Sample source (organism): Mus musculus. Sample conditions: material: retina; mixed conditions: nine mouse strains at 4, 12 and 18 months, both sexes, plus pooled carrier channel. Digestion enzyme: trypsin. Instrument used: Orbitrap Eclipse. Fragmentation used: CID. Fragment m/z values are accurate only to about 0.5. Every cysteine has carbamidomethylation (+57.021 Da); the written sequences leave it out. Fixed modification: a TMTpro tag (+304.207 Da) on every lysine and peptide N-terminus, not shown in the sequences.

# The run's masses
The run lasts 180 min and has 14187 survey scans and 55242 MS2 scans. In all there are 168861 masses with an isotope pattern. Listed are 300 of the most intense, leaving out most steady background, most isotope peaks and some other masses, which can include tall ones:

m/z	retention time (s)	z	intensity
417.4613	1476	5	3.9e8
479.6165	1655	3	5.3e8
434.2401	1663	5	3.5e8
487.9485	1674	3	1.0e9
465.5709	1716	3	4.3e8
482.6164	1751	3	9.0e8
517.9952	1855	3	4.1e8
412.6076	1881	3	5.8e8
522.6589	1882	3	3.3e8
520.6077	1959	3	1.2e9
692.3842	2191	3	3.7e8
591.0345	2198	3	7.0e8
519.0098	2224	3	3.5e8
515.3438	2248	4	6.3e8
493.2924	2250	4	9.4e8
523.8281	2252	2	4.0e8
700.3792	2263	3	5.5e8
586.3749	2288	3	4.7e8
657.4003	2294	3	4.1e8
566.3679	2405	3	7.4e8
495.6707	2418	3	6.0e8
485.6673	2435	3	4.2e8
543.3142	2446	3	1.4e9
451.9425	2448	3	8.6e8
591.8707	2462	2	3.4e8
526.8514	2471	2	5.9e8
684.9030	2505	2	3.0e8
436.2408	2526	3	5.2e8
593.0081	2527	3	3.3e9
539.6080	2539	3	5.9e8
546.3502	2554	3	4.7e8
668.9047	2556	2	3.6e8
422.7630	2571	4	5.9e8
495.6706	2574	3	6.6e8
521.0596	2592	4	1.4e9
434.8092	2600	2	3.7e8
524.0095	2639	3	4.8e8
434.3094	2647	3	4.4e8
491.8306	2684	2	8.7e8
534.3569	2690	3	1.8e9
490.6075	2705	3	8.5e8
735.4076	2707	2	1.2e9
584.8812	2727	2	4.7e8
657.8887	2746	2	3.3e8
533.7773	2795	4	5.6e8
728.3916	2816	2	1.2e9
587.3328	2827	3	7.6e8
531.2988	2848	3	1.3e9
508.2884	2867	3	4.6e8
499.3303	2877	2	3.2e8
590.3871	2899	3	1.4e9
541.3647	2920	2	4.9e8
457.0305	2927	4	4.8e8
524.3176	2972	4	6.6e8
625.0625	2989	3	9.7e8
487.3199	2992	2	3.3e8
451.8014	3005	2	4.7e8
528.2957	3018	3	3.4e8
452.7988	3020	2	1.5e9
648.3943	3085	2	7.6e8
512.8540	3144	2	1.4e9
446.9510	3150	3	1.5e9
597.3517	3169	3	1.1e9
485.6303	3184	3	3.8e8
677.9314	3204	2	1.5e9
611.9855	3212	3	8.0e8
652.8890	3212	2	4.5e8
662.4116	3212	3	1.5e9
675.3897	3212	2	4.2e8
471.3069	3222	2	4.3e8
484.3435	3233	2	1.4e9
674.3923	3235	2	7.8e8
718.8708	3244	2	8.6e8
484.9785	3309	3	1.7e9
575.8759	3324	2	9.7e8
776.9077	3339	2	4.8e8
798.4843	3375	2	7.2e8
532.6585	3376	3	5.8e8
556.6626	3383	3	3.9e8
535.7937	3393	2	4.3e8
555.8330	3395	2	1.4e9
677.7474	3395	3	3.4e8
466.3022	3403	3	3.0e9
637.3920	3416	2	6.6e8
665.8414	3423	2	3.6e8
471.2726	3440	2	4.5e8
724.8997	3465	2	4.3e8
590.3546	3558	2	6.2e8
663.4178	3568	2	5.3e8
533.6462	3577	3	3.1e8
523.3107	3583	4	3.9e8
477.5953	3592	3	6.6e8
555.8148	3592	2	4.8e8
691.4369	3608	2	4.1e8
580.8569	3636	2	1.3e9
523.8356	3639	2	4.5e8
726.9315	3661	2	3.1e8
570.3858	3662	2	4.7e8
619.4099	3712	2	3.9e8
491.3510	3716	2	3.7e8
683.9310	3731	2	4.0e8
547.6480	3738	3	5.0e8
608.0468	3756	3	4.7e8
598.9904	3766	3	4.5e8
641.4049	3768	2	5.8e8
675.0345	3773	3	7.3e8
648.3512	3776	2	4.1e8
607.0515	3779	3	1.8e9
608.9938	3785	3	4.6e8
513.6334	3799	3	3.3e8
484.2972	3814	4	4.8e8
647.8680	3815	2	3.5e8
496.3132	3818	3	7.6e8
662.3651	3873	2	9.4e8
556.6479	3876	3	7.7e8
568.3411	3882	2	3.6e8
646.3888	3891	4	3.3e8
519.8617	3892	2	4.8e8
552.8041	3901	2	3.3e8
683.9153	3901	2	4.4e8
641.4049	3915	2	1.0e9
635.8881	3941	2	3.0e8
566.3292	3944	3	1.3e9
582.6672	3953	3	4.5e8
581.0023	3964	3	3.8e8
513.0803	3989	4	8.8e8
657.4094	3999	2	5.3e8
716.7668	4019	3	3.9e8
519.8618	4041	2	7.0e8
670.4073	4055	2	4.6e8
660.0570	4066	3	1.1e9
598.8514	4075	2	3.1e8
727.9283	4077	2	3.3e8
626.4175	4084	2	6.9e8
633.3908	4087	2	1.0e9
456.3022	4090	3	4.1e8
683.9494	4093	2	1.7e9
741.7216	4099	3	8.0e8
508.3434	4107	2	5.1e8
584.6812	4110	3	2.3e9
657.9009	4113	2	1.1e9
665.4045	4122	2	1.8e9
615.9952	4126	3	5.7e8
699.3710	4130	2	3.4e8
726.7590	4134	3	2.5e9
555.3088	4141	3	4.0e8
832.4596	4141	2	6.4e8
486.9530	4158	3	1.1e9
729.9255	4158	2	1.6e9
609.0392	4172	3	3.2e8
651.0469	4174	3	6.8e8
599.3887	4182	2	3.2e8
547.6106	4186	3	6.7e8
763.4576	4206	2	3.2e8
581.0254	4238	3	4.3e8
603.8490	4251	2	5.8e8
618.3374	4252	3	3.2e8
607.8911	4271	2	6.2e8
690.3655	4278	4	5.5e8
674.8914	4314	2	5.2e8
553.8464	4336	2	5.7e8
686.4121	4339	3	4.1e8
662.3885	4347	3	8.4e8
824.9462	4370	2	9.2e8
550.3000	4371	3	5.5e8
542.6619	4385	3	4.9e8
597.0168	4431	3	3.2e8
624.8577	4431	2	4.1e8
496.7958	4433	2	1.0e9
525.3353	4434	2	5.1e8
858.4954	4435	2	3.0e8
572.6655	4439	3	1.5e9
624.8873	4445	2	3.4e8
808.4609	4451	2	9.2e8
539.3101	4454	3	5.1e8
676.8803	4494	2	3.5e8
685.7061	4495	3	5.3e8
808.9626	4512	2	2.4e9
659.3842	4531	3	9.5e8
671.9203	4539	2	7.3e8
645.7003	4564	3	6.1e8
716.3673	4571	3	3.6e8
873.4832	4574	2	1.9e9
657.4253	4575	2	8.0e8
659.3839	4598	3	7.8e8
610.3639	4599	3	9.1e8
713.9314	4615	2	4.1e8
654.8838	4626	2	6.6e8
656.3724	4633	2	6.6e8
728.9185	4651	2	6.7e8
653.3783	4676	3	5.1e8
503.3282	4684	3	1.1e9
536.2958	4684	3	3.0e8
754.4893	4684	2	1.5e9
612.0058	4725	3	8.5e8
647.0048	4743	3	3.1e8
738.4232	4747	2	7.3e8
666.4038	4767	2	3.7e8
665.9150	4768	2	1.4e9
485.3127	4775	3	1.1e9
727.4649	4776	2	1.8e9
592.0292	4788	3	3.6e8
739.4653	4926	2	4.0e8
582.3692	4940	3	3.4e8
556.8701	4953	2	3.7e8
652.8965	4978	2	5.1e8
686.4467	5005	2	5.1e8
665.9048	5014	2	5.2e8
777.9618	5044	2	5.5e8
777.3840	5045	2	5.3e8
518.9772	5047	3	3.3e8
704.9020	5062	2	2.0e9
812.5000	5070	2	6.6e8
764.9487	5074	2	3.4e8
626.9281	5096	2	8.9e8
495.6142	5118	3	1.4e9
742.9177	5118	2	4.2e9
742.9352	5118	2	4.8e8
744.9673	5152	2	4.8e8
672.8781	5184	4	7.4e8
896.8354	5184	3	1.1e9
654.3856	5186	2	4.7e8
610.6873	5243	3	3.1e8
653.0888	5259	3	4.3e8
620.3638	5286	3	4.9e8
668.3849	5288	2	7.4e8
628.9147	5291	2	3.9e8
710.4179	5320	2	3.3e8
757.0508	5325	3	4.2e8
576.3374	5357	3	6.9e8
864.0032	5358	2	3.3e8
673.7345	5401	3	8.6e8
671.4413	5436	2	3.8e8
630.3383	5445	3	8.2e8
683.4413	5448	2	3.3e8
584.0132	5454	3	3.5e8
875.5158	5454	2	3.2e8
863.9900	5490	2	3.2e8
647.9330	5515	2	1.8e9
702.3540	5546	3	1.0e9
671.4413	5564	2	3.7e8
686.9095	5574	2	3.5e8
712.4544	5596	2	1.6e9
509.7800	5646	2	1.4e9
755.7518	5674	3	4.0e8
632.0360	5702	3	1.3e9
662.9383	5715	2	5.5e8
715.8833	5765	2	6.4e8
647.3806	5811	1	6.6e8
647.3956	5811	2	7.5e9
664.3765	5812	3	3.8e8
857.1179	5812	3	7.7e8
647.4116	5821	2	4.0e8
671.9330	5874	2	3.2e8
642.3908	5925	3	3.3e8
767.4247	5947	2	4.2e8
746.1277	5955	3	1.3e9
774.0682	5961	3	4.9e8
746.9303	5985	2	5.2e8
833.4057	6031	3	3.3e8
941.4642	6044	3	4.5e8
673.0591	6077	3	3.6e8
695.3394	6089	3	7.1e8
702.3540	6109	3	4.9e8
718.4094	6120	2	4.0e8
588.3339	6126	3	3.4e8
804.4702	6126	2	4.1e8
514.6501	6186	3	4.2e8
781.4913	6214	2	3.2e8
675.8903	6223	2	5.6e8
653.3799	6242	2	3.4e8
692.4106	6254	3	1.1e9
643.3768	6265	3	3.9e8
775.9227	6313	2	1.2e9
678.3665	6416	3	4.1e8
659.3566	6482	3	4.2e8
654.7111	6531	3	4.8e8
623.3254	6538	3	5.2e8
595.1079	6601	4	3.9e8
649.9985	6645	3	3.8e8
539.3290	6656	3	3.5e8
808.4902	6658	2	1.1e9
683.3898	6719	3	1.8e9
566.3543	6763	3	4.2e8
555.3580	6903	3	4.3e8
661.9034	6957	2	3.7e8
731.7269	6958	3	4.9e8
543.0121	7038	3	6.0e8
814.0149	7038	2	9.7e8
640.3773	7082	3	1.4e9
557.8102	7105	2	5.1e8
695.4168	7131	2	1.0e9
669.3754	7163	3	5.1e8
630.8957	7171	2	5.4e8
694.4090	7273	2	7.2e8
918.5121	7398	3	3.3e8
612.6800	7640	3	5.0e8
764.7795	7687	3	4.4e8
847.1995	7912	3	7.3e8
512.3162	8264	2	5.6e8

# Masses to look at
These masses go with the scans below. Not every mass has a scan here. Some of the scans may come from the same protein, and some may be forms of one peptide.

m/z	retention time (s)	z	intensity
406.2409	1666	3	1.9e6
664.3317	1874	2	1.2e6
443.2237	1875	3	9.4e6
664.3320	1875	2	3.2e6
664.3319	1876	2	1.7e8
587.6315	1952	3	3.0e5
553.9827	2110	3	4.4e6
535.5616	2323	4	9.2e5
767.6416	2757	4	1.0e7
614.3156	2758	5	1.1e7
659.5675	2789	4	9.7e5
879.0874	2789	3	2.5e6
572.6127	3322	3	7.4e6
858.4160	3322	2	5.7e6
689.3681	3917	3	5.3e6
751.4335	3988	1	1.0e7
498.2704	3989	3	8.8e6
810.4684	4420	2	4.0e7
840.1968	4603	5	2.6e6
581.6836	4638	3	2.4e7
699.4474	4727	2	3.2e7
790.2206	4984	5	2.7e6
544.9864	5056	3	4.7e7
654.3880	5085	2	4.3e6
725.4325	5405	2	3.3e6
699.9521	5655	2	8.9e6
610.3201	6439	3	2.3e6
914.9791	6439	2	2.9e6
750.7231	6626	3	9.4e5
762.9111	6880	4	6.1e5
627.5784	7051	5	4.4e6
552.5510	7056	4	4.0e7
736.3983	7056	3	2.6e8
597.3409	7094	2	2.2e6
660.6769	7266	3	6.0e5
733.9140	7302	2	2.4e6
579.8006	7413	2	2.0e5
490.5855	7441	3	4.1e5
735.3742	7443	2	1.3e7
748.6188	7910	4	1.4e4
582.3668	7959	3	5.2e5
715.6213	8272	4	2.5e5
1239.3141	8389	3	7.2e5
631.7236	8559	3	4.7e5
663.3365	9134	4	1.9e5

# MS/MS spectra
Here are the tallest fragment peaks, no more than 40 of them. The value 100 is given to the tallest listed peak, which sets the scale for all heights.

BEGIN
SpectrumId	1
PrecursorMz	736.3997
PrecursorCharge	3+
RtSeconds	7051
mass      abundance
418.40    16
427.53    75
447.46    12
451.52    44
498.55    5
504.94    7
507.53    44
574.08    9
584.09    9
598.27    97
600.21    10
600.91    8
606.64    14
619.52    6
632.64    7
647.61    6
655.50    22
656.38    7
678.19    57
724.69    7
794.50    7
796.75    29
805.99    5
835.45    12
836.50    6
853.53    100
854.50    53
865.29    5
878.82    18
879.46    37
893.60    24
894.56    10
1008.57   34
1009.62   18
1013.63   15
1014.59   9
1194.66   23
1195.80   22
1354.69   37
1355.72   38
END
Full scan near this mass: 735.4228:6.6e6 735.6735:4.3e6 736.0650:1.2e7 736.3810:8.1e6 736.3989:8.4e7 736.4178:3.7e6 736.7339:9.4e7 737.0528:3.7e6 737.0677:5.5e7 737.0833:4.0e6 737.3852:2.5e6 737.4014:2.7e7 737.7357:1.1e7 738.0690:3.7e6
Rank 1: TIQFVDWCPTGFK [99%]
From: Tubulin alpha-1A chain (Tuba1a, P68369) (or a close relative)
Fragment annotation:
y5^2 427.53
b5^2 447.46
y1 451.52
b6^2 504.94
y6^2 507.53
y2 or b7^2 598.27
y7^2 600.21
a3 619.52
b3 647.61
y3 655.50
y3 13C 656.38
b8^2 678.19
b4 794.50
y5-H2O 835.45
y5 853.53
y5 13C 854.50
b12^2 878.82
b5 893.60
b5 13C 894.56
b6 1008.57
b6 13C 1009.62
y6 1013.63
y6 13C 1014.59
b7 1194.66
b8 1354.69
b8 13C 1355.72

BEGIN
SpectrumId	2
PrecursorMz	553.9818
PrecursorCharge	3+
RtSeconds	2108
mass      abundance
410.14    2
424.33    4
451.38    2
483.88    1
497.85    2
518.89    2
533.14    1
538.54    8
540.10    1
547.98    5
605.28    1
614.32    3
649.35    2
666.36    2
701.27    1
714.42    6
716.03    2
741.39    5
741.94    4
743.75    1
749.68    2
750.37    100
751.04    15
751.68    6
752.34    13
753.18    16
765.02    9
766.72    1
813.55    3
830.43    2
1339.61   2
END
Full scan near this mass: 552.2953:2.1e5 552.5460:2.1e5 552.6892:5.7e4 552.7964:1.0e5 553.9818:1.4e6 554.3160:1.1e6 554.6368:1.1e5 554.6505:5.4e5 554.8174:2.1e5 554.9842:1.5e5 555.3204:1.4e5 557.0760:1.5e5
Rank 1: REQEFQSK [90%]
From: V-type proton ATPase subunit G 2 (Atp6v1g2, Q9WTT4)
Fragment annotation:
b4^2 424.33
y1 451.38
y2 538.54
precursor-H2O^3 547.98
y4 813.55
b4-NH3 830.43

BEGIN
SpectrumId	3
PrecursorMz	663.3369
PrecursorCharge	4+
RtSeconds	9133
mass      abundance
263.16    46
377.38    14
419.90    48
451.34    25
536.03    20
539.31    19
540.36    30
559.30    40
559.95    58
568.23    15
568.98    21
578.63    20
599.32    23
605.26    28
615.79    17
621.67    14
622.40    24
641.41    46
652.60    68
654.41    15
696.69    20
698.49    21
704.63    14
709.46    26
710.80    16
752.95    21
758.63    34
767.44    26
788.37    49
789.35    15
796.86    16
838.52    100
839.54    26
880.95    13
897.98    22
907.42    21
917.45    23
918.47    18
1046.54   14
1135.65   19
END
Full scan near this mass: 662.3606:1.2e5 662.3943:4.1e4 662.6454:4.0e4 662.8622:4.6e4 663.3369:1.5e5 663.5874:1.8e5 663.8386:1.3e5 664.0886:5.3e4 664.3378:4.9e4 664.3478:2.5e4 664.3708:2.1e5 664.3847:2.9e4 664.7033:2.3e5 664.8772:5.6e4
Rank 1: YAIGEPTVPSTLAEEFTYNPF [99%]
From: Hydroxyacylglutathione hydrolase, mitochondrial (Hagh, Q99KB8)
Fragment annotation:
y2 263.16
b5^2 419.90
b2 539.31
y4 540.36
y5 641.41
b3 652.60
b4 709.46
b11^2 710.80
b12-H2O^2 758.63
b12^2 767.44
y6 788.37
y6 13C 789.35
b5 838.52
b5 13C 839.54
y7 917.45
y8 1046.54
b8 1135.65

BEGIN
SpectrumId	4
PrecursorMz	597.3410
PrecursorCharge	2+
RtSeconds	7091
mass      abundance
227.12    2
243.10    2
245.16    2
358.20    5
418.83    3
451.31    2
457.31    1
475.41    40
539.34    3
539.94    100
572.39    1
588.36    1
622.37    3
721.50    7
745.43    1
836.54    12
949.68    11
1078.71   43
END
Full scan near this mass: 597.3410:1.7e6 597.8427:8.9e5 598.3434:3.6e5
Rank 1: AVFVDLEP [99%]
From: Tubulin alpha-1A chain (Tuba1a, P68369) (or a close relative)
Fragment annotation:
y2-H2O 227.12
y2 245.16
y3 358.20
b2-H2O 457.31
b2 475.41
b3 622.37
b4 721.50
b5 836.54
b6 949.68
b7 1078.71

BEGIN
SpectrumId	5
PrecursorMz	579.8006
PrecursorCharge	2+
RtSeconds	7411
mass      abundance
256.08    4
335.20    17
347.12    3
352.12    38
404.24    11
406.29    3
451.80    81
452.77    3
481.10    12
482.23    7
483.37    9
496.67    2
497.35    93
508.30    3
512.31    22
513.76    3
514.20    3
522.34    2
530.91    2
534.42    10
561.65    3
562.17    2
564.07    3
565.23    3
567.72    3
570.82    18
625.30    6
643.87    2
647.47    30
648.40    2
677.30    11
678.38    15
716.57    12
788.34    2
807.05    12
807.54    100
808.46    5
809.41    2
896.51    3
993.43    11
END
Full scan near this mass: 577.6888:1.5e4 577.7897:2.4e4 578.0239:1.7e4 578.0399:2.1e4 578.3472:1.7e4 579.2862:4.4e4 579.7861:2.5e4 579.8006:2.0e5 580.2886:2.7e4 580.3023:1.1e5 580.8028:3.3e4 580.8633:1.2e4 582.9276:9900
Rank 1: unassigned

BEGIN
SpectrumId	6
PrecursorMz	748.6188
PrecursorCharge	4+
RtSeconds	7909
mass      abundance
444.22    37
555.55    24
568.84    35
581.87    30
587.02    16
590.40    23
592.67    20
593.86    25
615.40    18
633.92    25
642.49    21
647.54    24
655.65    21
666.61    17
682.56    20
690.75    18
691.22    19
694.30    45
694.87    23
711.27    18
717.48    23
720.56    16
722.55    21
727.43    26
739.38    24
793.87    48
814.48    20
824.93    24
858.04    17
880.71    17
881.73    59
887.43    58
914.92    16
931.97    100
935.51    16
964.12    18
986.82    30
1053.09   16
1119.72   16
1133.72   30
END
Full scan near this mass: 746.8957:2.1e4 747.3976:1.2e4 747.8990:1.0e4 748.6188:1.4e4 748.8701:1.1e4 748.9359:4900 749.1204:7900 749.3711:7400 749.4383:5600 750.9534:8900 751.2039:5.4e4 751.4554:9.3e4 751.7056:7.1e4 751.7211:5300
Rank 1: ILDELLQTCVDPQDCPVCEVAGR [90%]
From: von Willebrand factor (Vwf, Q8CIZ8)
Fragment annotation:
y8^2 444.22
y10^2 581.87
y6 691.22
y12^2 694.30
b11-H2O^2 793.87
y15^2 881.73
y8 887.43
y16^2 931.97
b14-H2O^2 964.12

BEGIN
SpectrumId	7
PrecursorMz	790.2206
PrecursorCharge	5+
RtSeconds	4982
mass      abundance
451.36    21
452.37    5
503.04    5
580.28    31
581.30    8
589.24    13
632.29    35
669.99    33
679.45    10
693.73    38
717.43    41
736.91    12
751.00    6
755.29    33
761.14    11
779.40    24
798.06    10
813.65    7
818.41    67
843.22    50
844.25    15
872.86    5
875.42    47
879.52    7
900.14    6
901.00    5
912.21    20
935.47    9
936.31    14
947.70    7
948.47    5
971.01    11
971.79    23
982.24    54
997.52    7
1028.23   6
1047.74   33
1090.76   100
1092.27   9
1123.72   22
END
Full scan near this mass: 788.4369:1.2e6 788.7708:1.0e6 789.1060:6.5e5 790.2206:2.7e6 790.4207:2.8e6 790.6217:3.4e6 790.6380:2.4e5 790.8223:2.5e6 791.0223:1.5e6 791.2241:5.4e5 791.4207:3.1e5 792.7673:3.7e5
Rank 1: ESGDHEEEDKEIAALEGERPLPVEVEK [99%]
From: Hepatoma-derived growth factor (Hdgf, P51859)
Fragment annotation:
y1 451.36
y1 13C 452.37
y6^2 503.04
y2 580.28
y2 13C 581.30
y3 679.45
b13^3 693.73
b14^3 717.43
b16^3 798.06
y18^3 872.86
y13^2 900.14
b19^3 912.21
y14^2 935.47
b11^2 947.70
y15^2 971.01
b21^3 982.24
y17^2 1092.27

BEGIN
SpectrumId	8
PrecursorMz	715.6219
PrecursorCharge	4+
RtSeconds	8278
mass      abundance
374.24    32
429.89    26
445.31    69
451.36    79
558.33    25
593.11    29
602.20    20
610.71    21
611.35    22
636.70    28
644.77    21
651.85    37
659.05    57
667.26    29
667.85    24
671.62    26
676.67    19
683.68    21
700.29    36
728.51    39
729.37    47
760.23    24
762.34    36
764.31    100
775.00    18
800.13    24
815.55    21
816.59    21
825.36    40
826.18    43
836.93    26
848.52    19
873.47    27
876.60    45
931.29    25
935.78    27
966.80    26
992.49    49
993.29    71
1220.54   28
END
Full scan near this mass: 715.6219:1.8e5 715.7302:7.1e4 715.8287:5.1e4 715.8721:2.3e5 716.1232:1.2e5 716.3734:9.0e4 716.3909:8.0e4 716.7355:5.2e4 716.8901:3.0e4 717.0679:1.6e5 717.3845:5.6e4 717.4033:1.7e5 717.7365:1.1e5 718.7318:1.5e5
Rank 1: YCTFNDDIQGTAAVALSGLLAAQR [99%]
From: NAD-dependent malic enzyme, mitochondrial (Me2, Q99KE1)
Fragment annotation:
y3 374.24
y4 445.31
y5 558.33
y14^2 or y6 671.62
y15^2 700.29
y7 728.51
b3 729.37
y16^2 764.31
y8 815.55
b12-H2O^2 836.93
a4 848.52
b4 876.60
b14^2 931.29
y19^2 935.78
b15^2 966.80
y20^2 992.49
b7 1220.54

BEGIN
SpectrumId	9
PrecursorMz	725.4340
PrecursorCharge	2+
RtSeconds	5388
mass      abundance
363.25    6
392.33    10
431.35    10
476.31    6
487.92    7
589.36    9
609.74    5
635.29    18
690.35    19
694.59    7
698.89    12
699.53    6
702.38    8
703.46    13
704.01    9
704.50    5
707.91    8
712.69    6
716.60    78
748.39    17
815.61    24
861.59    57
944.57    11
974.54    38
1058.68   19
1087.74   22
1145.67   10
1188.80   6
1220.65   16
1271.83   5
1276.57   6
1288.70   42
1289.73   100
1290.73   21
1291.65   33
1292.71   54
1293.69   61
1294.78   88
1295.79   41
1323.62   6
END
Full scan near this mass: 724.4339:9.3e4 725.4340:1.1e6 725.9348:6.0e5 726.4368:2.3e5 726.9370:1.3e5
Rank 1: SNELLLLTSR [99%]
From: Mitochondrial protein C2orf69 homolog (Q9D9H8)
Fragment annotation:
y3 363.25
b1 392.33
y4 476.31
y5 589.36
b3 635.29
y6 702.38
precursor-H2O^2 716.60
b4 748.39
y7 815.61
b5 861.59
y8 944.57
b6 974.54
y9 1058.68
b7 1087.74
b8 1188.80

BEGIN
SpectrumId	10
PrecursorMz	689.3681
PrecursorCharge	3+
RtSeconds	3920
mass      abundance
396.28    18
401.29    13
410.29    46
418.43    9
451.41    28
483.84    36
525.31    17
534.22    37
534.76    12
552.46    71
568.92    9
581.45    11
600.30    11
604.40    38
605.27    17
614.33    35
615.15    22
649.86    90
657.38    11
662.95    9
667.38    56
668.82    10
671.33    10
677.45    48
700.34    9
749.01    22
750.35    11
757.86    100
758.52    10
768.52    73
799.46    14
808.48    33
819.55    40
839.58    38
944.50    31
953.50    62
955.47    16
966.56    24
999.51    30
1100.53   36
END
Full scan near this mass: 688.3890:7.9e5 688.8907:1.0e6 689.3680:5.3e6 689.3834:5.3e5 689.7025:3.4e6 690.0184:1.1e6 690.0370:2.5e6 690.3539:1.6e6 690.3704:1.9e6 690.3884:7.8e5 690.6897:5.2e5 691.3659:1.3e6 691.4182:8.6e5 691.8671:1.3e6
Rank 1: IYTHFTCATDTK [99%]
From: Guanine nucleotide-binding protein G(i) subunit alpha-2 (Gnai2, P08752) (or a close relative)
Fragment annotation:
b4^2 410.29
b1 418.43
y1 451.41
b5^2 483.84
b6-H2O^2 525.31
b6^2 534.22
y2 552.46
b2 581.45
b7^2 614.33
b8^2 649.86
y3 667.38
b9^2 700.34
b10-H2O^2 749.01
b10^2 757.86
y4 768.52
b11-H2O^2 799.46
b11^2 808.48
b4 819.55
y5 839.58
b5 966.56
y6 999.51
y7 1100.53

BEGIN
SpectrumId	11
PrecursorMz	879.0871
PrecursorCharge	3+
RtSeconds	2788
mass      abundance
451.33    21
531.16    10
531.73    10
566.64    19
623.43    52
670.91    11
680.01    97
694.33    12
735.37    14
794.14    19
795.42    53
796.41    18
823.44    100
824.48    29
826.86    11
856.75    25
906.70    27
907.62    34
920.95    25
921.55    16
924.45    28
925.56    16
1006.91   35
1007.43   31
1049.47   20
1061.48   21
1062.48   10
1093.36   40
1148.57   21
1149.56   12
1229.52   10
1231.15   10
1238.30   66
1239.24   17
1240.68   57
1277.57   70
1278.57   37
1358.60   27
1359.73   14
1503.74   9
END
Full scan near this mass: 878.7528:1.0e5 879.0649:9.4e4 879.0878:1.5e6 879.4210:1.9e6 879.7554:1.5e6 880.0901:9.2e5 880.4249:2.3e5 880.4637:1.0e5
Rank 1: SCAAEPEVEPEAHEGDGDK [99%]
From: Hepatoma-derived growth factor (Hdgf, P51859)
Fragment annotation:
y1 451.33
y7^2 531.73
y3 623.43
y10-H2O^2 670.91
y10^2 680.01
b4 694.33
y11-H2O^2 735.37
y12^2 794.14
y5 795.42
y5 13C 796.41
b5 823.44
b5 13C 824.48
b13^2 856.75
b14^2 920.95
y6 924.45
y6 13C 925.56
b16^2 or y16^2 1006.91
b7 1049.47
y7 1061.48
y7 13C 1062.48
b18^2 1093.36
b8 1148.57
b8 13C 1149.56
b9 1277.57
b9 13C 1278.57
y10 1358.60
y10 13C 1359.73
b11 1503.74

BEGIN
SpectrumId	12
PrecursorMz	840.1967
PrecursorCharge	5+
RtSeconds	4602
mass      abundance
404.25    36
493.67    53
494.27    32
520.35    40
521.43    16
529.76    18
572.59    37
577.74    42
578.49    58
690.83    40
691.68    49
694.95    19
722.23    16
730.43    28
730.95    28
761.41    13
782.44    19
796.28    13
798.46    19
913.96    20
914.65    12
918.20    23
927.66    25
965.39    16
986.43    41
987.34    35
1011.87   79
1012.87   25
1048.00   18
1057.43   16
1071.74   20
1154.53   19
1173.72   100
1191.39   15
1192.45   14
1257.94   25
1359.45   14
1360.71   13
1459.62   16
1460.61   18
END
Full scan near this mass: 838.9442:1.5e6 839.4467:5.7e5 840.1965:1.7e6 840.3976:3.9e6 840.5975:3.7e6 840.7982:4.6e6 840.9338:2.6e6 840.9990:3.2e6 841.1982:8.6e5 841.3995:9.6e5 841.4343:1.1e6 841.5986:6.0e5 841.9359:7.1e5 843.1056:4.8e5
Rank 1: VPAPESTASDEAPGAPAPPEPPESCAPEPAPEGPSQSER [90%]
From: Matrix-remodeling-associated protein 7 (Mxra7, Q9CZH7)
Fragment annotation:
b1 404.25
y9^2 or b7^2 493.67
y11^2 577.74
y13^2 690.83
b11^2 694.95
b12^2 730.43
b5 798.46
y17^2 914.65
y9 986.43
y19^2 1011.87
y10 1057.43
y11 1154.53
a11 or y27-H2O^2 1360.71
b12 1459.62
y29-H2O^2 1460.61

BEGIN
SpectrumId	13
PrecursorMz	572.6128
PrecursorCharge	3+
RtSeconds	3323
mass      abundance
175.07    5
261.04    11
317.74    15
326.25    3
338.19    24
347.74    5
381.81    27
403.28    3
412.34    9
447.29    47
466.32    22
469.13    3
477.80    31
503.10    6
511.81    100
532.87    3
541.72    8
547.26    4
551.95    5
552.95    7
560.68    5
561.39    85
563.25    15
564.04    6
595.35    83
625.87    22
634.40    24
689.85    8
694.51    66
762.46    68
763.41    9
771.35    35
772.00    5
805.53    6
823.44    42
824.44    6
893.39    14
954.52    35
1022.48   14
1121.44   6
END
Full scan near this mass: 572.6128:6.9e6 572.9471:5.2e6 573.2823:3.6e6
Rank 1: EEAQMEVEQYR [99%]
From: V-type proton ATPase subunit G 2 (Atp6v1g2, Q9WTT4)
Fragment annotation:
y1 175.07
b3^2 317.74
y2 338.19
y5^2 347.74
b4^2 381.81
y6-H2O^2 403.28
y6^2 412.34
b5^2 447.29
y3 466.32
y7^2 477.80
b6^2 511.81
y8-H2O^2 532.87
y8^2 541.72
b7^2 561.39
b2 563.25
y4 595.35
b8^2 625.87
b3 634.40
b9^2 689.85
y5 694.51
b4 762.46
b4 13C 763.41
b10^2 771.35
y6-H2O 805.53
y6 823.44
y6 13C 824.44
b5 893.39
y7 954.52
b6 1022.48

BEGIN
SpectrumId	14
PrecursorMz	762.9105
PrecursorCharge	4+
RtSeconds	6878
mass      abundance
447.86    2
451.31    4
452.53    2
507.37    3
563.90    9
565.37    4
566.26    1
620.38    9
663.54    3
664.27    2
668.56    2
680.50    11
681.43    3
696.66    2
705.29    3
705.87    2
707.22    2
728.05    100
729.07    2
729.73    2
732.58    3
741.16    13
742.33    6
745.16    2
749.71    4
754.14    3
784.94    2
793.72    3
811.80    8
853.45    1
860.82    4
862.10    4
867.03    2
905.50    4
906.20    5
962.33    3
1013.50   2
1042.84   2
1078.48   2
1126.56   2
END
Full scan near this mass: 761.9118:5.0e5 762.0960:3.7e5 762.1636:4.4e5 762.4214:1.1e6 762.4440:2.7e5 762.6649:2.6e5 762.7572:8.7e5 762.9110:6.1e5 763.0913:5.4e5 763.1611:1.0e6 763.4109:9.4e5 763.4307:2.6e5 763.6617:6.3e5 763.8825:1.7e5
Rank 1: TQMNSFLLSTASQQEIATLDNK [99%]
From: SWI/SNF-related matrix-associated actin-dependent regulator of chromatin subfamily D member 1 (Smarcd1, Q61466)
Fragment annotation:
y1 451.31
b7^2 563.90
y2 565.37
y2 13C 566.26
b8^2 620.38
y3 680.50
y3 13C 681.43
y10^2 732.58
b11-H2O^2 741.16
y12^2 811.80
y13^2 862.10
y14^2 905.50
y15^2 962.33
b6 1013.50

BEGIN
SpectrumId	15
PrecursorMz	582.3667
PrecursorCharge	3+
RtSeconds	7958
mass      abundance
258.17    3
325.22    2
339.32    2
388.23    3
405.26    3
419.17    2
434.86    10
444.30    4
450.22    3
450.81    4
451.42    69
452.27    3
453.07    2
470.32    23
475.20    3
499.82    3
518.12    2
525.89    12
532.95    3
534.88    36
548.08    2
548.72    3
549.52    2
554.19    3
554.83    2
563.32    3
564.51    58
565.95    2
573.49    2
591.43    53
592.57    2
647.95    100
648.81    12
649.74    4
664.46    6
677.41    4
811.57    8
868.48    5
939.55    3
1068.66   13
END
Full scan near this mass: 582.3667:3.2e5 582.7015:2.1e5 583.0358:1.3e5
Rank 1: FVLFGAEILK [99%]
From: Transaldolase (Taldo1, Q93092)
Fragment annotation:
b5^2 434.86
y1 451.42
b6^2 470.32
b7-H2O^2 525.89
b7^2 534.88
y2 564.51
b8^2 591.43
b3 664.46
y3 677.41
b4 811.57
b5 868.48
b6 939.55
b7 1068.66

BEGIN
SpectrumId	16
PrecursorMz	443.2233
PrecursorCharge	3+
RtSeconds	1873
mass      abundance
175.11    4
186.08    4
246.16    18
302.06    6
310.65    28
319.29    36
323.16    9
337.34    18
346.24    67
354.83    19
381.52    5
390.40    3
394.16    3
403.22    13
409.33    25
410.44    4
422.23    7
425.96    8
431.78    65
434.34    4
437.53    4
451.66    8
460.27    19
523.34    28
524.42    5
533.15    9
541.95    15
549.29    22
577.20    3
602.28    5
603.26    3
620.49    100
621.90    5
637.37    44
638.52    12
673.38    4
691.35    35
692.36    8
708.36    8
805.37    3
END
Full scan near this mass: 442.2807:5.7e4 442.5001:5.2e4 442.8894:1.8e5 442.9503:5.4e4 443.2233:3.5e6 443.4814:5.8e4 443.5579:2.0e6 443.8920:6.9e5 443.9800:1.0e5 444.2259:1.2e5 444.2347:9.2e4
Rank 1: EDAANNYAR [99%]
From: Tubulin alpha-1A chain (Tuba1a, P68369) (or a close relative)
Fragment annotation:
y1 175.11
y2 246.16
y5^2 319.29
b4-H2O^2 337.34
b4^2 346.24
y6^2 354.83
y7^2 390.40
b5^2 403.22
y3 409.33
y3 13C 410.44
b1 434.34
b6^2 460.27
y4 523.34
y4 13C 524.42
b7^2 541.95
b2 549.29
b3-H2O 602.28
b3 620.49
y5 637.37
y5 13C 638.52
b4-H2O 673.38
b4 691.35
b4 13C 692.36
y6 708.36
b5 805.37

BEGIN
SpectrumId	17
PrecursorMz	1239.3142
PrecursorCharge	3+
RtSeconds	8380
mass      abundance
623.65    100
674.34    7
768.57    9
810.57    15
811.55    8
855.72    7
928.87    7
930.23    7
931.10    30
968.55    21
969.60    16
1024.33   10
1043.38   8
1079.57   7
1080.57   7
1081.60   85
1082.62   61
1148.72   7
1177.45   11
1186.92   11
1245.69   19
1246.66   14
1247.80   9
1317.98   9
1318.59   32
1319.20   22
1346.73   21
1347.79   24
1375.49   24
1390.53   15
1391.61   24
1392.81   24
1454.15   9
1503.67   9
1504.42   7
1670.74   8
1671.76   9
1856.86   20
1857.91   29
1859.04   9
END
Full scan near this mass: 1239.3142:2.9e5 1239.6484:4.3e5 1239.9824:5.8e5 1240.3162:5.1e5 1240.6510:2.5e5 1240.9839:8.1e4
Rank 1: SNYVSLLPDVYDWPESSLTPPQITEEK [90%]
From: NAD-dependent malic enzyme, mitochondrial (Me2, Q99KE1)
Fragment annotation:
y8^2 623.65
y9^2 674.34
y4 810.57
y4 13C 811.55
b13^2 928.87
b6 968.55
b6 13C 969.60
b7 1081.60
b7 13C 1082.62
y7 1148.72
y8 1245.69
y8 13C 1246.66
y20^2 1318.59
y9 1346.73
b23^2 1454.15
b24^2 1504.42
b12 1670.74
b12 13C 1671.76
b13 1856.86

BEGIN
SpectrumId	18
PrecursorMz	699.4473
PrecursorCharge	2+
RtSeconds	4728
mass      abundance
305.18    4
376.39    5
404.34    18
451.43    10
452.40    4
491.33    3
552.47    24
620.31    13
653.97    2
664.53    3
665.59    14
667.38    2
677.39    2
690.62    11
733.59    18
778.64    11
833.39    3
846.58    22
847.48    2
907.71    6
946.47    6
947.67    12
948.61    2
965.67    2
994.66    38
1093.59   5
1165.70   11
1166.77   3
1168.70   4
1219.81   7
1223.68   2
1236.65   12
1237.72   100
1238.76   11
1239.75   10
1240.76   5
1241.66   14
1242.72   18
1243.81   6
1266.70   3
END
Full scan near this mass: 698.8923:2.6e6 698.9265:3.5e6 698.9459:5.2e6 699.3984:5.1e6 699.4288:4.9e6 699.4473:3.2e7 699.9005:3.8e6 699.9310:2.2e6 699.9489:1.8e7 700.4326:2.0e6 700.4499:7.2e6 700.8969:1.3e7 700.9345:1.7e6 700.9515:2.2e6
Rank 1: VSELTLK [80%] / VSELLTK [20%]
From: Uveal autoantigen with coiled-coil domains and ankyrin repeats (Uaca, Q8CGB3), if the peptide is right
Fragment annotation, taking the likeliest candidate:
a1 376.39
b1 404.34
y1 451.43
y1 13C 452.40
b2 491.33
b3 620.31
y3 665.59
precursor-H2O^2 690.62
b4 733.59
y4 778.64
y5 907.71
b6 947.67
b6 13C 948.61
y6 994.66

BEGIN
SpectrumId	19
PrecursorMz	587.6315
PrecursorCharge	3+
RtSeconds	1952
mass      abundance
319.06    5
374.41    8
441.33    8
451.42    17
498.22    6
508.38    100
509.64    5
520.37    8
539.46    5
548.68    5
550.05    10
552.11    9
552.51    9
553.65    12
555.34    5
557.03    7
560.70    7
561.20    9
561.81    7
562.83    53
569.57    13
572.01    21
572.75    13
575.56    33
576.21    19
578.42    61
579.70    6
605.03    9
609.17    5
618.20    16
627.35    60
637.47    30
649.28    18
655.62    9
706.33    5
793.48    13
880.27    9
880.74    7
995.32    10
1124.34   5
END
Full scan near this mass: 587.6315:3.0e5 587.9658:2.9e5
Rank 1: GSAEGSSDEEGK [99%]
From: Hepatoma-derived growth factor (Hdgf, P51859)
Fragment annotation:
y1 451.42
b8^2 498.22
y2 508.38
b3 520.37
y8^2 557.03
b9^2 562.83
b10^2 627.35
y3 637.47
b4 649.28
b5 706.33
b6 793.48

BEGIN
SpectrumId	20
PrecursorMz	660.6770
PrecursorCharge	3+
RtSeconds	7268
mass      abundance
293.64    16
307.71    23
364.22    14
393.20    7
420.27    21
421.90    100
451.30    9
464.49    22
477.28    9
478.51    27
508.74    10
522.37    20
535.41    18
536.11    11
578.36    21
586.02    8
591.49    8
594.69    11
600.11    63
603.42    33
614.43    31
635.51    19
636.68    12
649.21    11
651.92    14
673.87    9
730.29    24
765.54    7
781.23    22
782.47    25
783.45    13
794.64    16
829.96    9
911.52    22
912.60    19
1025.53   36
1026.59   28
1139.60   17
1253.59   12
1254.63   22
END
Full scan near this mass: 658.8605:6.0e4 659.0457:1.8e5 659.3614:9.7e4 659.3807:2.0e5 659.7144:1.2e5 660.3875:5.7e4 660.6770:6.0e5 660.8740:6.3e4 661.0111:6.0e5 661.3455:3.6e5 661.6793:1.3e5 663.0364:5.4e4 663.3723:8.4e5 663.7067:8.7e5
Rank 1: DGHIDINEFLEAFR [99%]
From: Serine/threonine-protein phosphatase with EF-hands 2 (Ppef2, O35385)
Fragment annotation:
b3^2 307.71
b4^2 364.22
y3 393.20
b1 420.27
b5^2 421.90
b2 477.28
b6^2 478.51
y4 522.37
b7^2 535.41
b8^2 600.11
b3 614.43
y5 635.51
b10^2 730.29
y6-NH3 765.54
y13^2 781.23
y6 782.47
y6 13C 783.45
b11^2 794.64
b12^2 829.96
y7 911.52
y8 1025.53
y8 13C 1026.59
y10 1253.59

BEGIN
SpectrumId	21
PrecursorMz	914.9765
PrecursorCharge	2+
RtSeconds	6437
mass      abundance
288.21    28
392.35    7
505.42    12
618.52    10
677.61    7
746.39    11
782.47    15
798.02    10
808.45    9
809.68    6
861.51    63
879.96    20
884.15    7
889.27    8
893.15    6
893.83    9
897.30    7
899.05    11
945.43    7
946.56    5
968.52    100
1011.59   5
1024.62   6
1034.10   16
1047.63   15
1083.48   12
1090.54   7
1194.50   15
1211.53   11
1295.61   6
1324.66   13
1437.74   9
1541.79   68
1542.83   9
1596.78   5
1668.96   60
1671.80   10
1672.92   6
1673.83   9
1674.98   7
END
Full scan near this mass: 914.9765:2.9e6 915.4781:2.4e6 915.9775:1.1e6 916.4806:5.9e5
Rank 1: SLLQDGEFTMDLR [99%]
From: Profilin-1 (Pfn1, P62962)
Fragment annotation:
y2 288.21
b1 392.35
b2 505.42
b3 618.52
b4 746.39
y6 782.47
b5 861.51
y8 968.52
b7 1047.63
y9 1083.48
y10-NH3 1194.50
y10 1211.53
b9 1295.61
y11 1324.66
y12 1437.74
b11 1541.79
b11 13C 1542.83

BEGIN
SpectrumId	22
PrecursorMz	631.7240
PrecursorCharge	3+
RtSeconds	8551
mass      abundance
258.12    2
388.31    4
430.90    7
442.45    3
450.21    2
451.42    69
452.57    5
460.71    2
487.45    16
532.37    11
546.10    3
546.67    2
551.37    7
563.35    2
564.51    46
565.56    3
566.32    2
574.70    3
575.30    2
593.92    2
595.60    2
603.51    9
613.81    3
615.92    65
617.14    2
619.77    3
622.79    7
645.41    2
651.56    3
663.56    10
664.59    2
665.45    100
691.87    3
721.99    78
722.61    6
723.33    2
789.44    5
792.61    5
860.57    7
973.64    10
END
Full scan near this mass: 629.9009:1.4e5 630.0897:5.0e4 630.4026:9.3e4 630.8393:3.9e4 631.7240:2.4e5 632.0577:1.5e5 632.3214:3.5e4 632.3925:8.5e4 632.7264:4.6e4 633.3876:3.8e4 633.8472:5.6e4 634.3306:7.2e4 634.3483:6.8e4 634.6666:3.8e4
Rank 1: ELIEALQEVLK [99%]
From: Isoform Short of Cocaine- and amphetamine-regulated transcript protein (Cartpt, P56388-2) (or a close relative)
Fragment annotation:
b5^2 430.90
y1 451.42
y1 13C 452.57
b6^2 487.45
b7^2 551.37
y2 564.51
y2 13C 565.56
b8^2 615.92
y3 663.56
y3 13C 664.59
b9^2 665.45
b10^2 721.99
b4 789.44
y4 792.61
b5 860.57
b6 973.64

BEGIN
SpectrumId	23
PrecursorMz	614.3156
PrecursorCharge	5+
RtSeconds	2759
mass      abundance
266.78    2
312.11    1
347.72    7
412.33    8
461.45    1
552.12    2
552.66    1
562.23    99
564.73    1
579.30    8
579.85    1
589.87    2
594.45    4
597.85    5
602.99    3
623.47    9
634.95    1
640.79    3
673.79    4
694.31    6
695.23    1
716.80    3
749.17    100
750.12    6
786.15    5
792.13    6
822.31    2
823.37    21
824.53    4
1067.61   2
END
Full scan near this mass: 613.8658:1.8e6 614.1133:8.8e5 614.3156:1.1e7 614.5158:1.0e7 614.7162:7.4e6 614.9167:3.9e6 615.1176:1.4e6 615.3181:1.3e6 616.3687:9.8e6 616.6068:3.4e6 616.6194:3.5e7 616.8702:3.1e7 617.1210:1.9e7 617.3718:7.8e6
Rank 1: SCAAEPEVEPEAHEGDGDKK [90%]
From: Hepatoma-derived growth factor (Hdgf, P51859)
Fragment annotation:
b4^2 347.72
b5^2 412.33
y11^3 597.85
b3 623.47
y12^3 640.79
y13^3 673.79
b4 694.31
b4 13C 695.23
y14^3 716.80
y15^3 749.17
y16^3 792.13
b5 823.37
b5 13C 824.53

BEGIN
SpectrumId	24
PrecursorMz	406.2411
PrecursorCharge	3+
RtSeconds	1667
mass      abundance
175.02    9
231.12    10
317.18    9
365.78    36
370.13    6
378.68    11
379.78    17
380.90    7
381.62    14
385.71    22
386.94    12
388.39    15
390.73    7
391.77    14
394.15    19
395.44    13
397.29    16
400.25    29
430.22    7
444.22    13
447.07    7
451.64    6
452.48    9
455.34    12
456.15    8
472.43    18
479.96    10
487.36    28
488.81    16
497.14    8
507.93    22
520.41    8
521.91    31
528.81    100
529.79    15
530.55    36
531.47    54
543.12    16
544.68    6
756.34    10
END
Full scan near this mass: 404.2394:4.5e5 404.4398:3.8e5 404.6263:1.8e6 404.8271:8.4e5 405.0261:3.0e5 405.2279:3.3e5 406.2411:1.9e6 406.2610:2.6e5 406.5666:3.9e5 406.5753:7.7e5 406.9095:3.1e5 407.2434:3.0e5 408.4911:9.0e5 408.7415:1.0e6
Rank 1: RPGDVNVR [95%]
From: SWI/SNF-related matrix-associated actin-dependent regulator of chromatin subfamily D member 1 (Smarcd1, Q61466)
Fragment annotation:
y1 175.02
b1^2 231.12
b4^2 365.78
y7^2 378.68
y3 388.39
b6^2 472.43
y4 487.36
b7^2 521.91
a2 530.55
y7 756.34

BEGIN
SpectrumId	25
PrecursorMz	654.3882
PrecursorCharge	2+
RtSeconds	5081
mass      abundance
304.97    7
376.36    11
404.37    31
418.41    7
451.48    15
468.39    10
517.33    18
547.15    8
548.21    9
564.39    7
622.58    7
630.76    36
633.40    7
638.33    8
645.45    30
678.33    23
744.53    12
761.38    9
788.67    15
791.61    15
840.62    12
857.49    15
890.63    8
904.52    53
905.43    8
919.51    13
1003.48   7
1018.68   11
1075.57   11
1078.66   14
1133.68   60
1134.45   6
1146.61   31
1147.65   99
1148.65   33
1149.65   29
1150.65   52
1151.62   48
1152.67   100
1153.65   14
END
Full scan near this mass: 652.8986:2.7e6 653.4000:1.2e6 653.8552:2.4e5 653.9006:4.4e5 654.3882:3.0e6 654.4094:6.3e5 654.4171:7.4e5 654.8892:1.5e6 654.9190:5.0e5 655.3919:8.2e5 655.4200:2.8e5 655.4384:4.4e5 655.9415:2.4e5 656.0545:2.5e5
Rank 1: VLIGTMVDR [99%]
From: Argininosuccinate lyase (Asl, Q91YI0)
Fragment annotation:
a1 376.36
b1 404.37
b2 517.33
b3 630.76
precursor-H2O^2 645.45
y6 678.33
b5 788.67
y7 791.61
y8 904.52
y8 13C 905.43
b6 919.51
b7 1018.68
b8 1133.68

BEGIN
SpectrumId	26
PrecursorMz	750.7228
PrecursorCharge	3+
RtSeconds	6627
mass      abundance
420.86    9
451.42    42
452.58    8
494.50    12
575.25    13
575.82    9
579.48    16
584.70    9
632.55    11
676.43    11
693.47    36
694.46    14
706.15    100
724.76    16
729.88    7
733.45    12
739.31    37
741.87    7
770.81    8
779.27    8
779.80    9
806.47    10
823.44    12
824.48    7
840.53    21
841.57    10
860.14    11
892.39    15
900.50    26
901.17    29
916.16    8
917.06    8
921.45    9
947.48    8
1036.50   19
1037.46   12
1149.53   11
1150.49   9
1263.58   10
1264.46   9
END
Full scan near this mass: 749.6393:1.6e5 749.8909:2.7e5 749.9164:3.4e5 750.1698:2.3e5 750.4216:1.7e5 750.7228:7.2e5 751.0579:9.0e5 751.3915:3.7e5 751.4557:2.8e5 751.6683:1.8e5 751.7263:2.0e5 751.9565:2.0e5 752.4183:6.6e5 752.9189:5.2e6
Rank 1: ASDDLDDLNFFNQK [99%]
From: Eukaryotic translation initiation factor 2 subunit 2 (Eif2s2, Q99L45)
Fragment annotation:
y4^2 420.86
y1 451.42
y1 13C 452.58
y5^2 494.50
b8^2 575.25
y2 579.48
b9^2 632.55
y3 693.47
y3 13C 694.46
b10^2 706.15
y10^2 or b11^2 779.80
b5 806.47
y4-NH3 823.44
y4-NH3 13C 824.48
y4 840.53
y4 13C 841.57
b13^2 900.50
b6 921.45
b7 1036.50
b7 13C 1037.46
b8 1149.53
b8 13C 1150.49
b9 1263.58
b9 13C 1264.46

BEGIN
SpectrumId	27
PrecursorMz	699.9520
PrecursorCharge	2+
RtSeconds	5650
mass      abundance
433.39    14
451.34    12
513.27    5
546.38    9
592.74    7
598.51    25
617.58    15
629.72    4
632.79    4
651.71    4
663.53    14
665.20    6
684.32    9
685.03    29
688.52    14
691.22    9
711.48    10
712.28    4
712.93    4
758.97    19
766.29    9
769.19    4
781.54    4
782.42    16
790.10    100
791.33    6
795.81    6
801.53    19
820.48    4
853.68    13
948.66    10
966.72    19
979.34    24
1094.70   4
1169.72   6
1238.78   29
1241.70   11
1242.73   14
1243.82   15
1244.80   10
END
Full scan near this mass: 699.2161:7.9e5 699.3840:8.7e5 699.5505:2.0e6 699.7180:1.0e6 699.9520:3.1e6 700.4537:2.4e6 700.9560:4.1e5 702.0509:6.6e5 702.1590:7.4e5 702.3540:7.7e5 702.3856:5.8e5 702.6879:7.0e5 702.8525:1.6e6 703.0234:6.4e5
Rank 1: QLAAIFK [99%]
From: Matrix-remodeling-associated protein 7 (Mxra7, Q9CZH7)
Fragment annotation:
b1 433.39
y1 451.34
b2 546.38
y2 598.51
b3 617.58
b4 688.52
precursor-H2O^2 691.22
y3 711.48
y3 13C 712.28
y4 782.42
b5 801.53
y5 853.68
b6 948.66
y6 966.72

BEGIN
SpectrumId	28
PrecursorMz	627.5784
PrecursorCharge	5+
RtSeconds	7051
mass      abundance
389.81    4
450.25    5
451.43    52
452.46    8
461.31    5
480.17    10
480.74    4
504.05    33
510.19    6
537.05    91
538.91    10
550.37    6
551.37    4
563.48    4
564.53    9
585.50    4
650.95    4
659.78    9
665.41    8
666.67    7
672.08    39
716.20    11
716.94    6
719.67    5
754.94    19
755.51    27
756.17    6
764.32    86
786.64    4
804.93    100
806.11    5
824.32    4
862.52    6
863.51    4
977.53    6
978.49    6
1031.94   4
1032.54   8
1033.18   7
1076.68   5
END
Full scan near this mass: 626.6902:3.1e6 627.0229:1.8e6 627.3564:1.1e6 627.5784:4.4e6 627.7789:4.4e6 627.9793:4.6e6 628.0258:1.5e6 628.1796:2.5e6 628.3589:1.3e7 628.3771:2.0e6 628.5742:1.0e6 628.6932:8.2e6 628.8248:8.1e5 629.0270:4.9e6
Rank 1: GVAGALRPLLQGAVPAASEPPVLDVK [90%]
From: Cytochrome b-c1 complex subunit Rieske, mitochondrial (Uqcrfs1, Q9CR68)
Fragment annotation:
y4^2 389.81
y1 451.43
y1 13C 452.46
b2 461.31
y2 550.37
y3 665.41
b12^2 719.67
b13^2 754.94
y12^2 764.32
b14^2 804.93
b19^2 1032.54

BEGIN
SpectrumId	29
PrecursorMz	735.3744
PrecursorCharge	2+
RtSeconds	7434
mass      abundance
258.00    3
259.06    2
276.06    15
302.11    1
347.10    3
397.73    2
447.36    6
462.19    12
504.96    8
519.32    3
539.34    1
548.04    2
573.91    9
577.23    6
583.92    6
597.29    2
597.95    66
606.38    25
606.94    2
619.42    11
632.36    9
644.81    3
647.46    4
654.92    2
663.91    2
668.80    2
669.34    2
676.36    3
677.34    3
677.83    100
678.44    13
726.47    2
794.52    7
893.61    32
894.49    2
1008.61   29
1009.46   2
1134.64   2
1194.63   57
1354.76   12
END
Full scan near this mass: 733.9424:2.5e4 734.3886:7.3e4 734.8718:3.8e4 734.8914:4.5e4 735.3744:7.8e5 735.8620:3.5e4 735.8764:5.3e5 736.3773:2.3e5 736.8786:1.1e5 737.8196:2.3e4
Against scan 1, this peptide measures about 737.44 Da lighter. The peaks in common include that scan's b3, b4, b5, b6, b7 and b8. Moved by the same mass: scan 1's y6 to 276.06 (y2 here).
Rank 1: TIQFVDWCP [99%]
From: Tubulin alpha-1A chain (Tuba1a, P68369) (or a close relative)
Fragment annotation:
y2-H2O 258.00
y2 276.06
y3 462.19
b2 519.32
y4 577.23
a3 619.42
b3 647.46
y5 676.36
b4 794.52
b5 893.61
b5 13C 894.49
b6 1008.61
b6 13C 1009.46
b7 1194.63
b8 1354.76

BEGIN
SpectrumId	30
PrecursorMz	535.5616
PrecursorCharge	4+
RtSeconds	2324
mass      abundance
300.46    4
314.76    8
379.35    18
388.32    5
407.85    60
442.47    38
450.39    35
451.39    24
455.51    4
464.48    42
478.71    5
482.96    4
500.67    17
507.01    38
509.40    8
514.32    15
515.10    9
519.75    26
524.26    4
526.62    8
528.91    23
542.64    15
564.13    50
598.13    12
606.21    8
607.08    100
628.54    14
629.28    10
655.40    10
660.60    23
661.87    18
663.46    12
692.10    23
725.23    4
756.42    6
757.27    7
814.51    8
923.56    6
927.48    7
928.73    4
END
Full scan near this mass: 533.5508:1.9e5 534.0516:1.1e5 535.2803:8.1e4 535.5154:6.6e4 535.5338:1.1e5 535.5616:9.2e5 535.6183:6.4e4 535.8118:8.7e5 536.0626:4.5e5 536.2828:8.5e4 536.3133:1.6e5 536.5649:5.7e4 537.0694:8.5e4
Rank 1: HGEEGIEAEKK [99%]
From: Damage-control phosphatase ARMT1 (Armt1, A6H630)
Fragment annotation:
b3^2 314.76
b4^2 379.35
b5^2 407.85
b1 442.47
b6-H2O^2 455.51
b6^2 464.48
y3^2 507.01
b7^2 528.91
y4^2 542.64
b10^3 or b8^2 564.13
y5-H2O^2 598.13
y5^2 607.08
b3 628.54
b9^2 629.28
y6^2 663.46
y7^2 692.10
b5 814.51
b6 927.48

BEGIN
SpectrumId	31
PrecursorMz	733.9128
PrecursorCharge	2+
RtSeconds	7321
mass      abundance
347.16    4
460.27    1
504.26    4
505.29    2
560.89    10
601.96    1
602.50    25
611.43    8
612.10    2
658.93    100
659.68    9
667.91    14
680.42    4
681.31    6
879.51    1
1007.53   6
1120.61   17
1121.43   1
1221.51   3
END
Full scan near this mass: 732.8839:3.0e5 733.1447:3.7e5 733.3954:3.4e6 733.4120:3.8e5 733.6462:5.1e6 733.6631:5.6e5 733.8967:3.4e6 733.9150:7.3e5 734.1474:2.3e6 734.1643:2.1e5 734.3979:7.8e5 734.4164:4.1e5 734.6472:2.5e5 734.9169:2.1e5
Rank 1: AELNFGAITLN [90%]
From: Argininosuccinate lyase (Asl, Q91YI0)
Fragment annotation:
y3 347.16
y4 460.27
b5 879.51
b7 1007.53
b8 1120.61
b8 13C 1121.43
b9 1221.51

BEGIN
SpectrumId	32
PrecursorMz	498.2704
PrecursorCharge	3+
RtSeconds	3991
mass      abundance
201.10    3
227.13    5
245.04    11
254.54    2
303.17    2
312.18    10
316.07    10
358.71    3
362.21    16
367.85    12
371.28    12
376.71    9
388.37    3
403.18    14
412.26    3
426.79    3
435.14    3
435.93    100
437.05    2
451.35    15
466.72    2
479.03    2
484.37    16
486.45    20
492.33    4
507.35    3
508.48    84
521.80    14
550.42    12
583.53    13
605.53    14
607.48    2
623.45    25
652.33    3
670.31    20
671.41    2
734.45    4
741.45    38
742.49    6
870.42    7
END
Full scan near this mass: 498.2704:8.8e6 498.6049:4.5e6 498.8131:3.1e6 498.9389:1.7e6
Rank 1: MFSAEN[+0.9840]GK [99%]
From: Transaldolase (Taldo1, Q93092)
Fragment annotation:
y3^2 312.18
b4-H2O^2 362.21
y4-H2O^2 367.85
b4^2 371.28
y4^2 376.71
y5^2 412.26
b5-H2O^2 426.79
b5^2 435.93
y1 451.35
b6-H2O^2 484.37
y2 508.48
b7^2 521.80
b2 583.53
y3-H2O 605.53
y3 623.45
b3-H2O 652.33
b3 670.31
b3 13C 671.41
y4-H2O 734.45
b4 741.45
b4 13C 742.49
b5 870.42

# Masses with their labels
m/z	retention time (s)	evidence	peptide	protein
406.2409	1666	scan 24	RPGDVNVR	Smarcd1
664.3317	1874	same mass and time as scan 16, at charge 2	EDAANNYAR	Tuba1a (or a close relative)
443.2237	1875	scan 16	EDAANNYAR	Tuba1a (or a close relative)
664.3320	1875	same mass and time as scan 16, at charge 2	EDAANNYAR	Tuba1a (or a close relative)
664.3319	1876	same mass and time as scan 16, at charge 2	EDAANNYAR	Tuba1a (or a close relative)
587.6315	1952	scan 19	GSAEGSSDEEGK	Hdgf
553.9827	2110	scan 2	REQEFQSK	Atp6v1g2
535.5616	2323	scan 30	HGEEGIEAEKK	Armt1
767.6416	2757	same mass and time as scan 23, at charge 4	SCAAEPEVEPEAHEGDGDKK	Hdgf
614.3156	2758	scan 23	SCAAEPEVEPEAHEGDGDKK	Hdgf
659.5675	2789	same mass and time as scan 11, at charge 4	SCAAEPEVEPEAHEGDGDK	Hdgf
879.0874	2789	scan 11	SCAAEPEVEPEAHEGDGDK	Hdgf
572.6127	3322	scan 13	EEAQMEVEQYR	Atp6v1g2
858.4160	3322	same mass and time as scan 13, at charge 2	EEAQMEVEQYR	Atp6v1g2
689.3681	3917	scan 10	IYTHFTCATDTK	Gnai2 (or a close relative)
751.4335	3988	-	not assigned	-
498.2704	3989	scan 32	MFSAEN[+0.9840]GK	Taldo1
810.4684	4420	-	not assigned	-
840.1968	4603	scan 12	VPAPESTASDEAPGAPAPPEPPESCAPEPAPEGPSQSER	Mxra7
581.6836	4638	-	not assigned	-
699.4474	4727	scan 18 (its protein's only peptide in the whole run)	VSELTLK (uncertain)	Uaca, if the peptide is right (rests on one peptide)
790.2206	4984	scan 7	ESGDHEEEDKEIAALEGERPLPVEVEK	Hdgf
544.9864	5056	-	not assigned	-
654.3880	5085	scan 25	VLIGTMVDR	Asl
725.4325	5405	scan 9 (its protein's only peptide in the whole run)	SNELLLLTSR	Mitochondrial protein C2orf69 homolog (Q9D9H8) (rests on one peptide)
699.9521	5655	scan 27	QLAAIFK	Mxra7
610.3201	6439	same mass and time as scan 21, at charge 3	SLLQDGEFTMDLR	Pfn1
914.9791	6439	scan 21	SLLQDGEFTMDLR	Pfn1
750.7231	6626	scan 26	ASDDLDDLNFFNQK	Eif2s2
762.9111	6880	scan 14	TQMNSFLLSTASQQEIATLDNK	Smarcd1
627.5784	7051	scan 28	GVAGALRPLLQGAVPAASEPPVLDVK	Uqcrfs1
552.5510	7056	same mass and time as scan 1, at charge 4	TIQFVDWCPTGFK	Tuba1a (or a close relative)
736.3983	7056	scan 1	TIQFVDWCPTGFK	Tuba1a (or a close relative)
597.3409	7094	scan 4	AVFVDLEP	Tuba1a (or a close relative)
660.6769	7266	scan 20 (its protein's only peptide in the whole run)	DGHIDINEFLEAFR	Ppef2 (rests on one peptide)
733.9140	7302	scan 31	AELNFGAITLN	Asl
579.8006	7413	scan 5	not assigned	-
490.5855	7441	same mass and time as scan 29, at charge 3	TIQFVDWCP	Tuba1a (or a close relative)
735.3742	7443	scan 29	TIQFVDWCP	Tuba1a (or a close relative)
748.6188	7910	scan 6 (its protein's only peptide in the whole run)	ILDELLQTCVDPQDCPVCEVAGR	Vwf (rests on one peptide)
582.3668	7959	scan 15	FVLFGAEILK	Taldo1
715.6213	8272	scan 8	YCTFNDDIQGTAAVALSGLLAAQR	Me2
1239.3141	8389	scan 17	SNYVSLLPDVYDWPESSLTPPQITEEK	Me2
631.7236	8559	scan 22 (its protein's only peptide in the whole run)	ELIEALQEVLK	Cartpt (or a close relative) (rests on one peptide)
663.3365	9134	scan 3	YAIGEPTVPSTLAEEFTYNPF	Hagh

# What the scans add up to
- Scans 1, 4, 16 and 29: 4 peptides of Tubulin alpha-1A chain (Tuba1a, P68369). These scans cover residues 65-72, 97-105 and 340-352 of its 451 residues. Each could also come from a close relative.
- Scans 2 and 13: 2 peptides of V-type proton ATPase subunit G 2 (Atp6v1g2, Q9WTT4). These scans cover residues 38-48 and 51-58 of its 118 residues.
- Scans 7, 11, 19 and 23: 4 peptides of Hepatoma-derived growth factor (Hdgf, P51859). These scans cover residues 107-138 and 171-197 of its 237 residues.
- Scans 8 and 17: 2 peptides of NAD-dependent malic enzyme, mitochondrial (Me2, Q99KE1). These scans cover residues 273-296 and 560-586 of its 589 residues.
- Scans 12 and 27: 2 peptides of Matrix-remodeling-associated protein 7 (Mxra7, Q9CZH7). These scans cover residues 34-72 and 146-152 of its 178 residues.
- Scans 14 and 24: 2 peptides of SWI/SNF-related matrix-associated actin-dependent regulator of chromatin subfamily D member 1 (Smarcd1, Q61466). These scans cover residues 274-281 and 402-423 of its 515 residues.
- Scans 15 and 32: 2 peptides of Transaldolase (Taldo1, Q93092). These scans cover residues 88-97 and 330-337 of its 337 residues.
- Scans 25 and 31: 2 peptides of Argininosuccinate lyase (Asl, Q91YI0). These scans cover residues 138-146 and 218-228 of its 464 residues.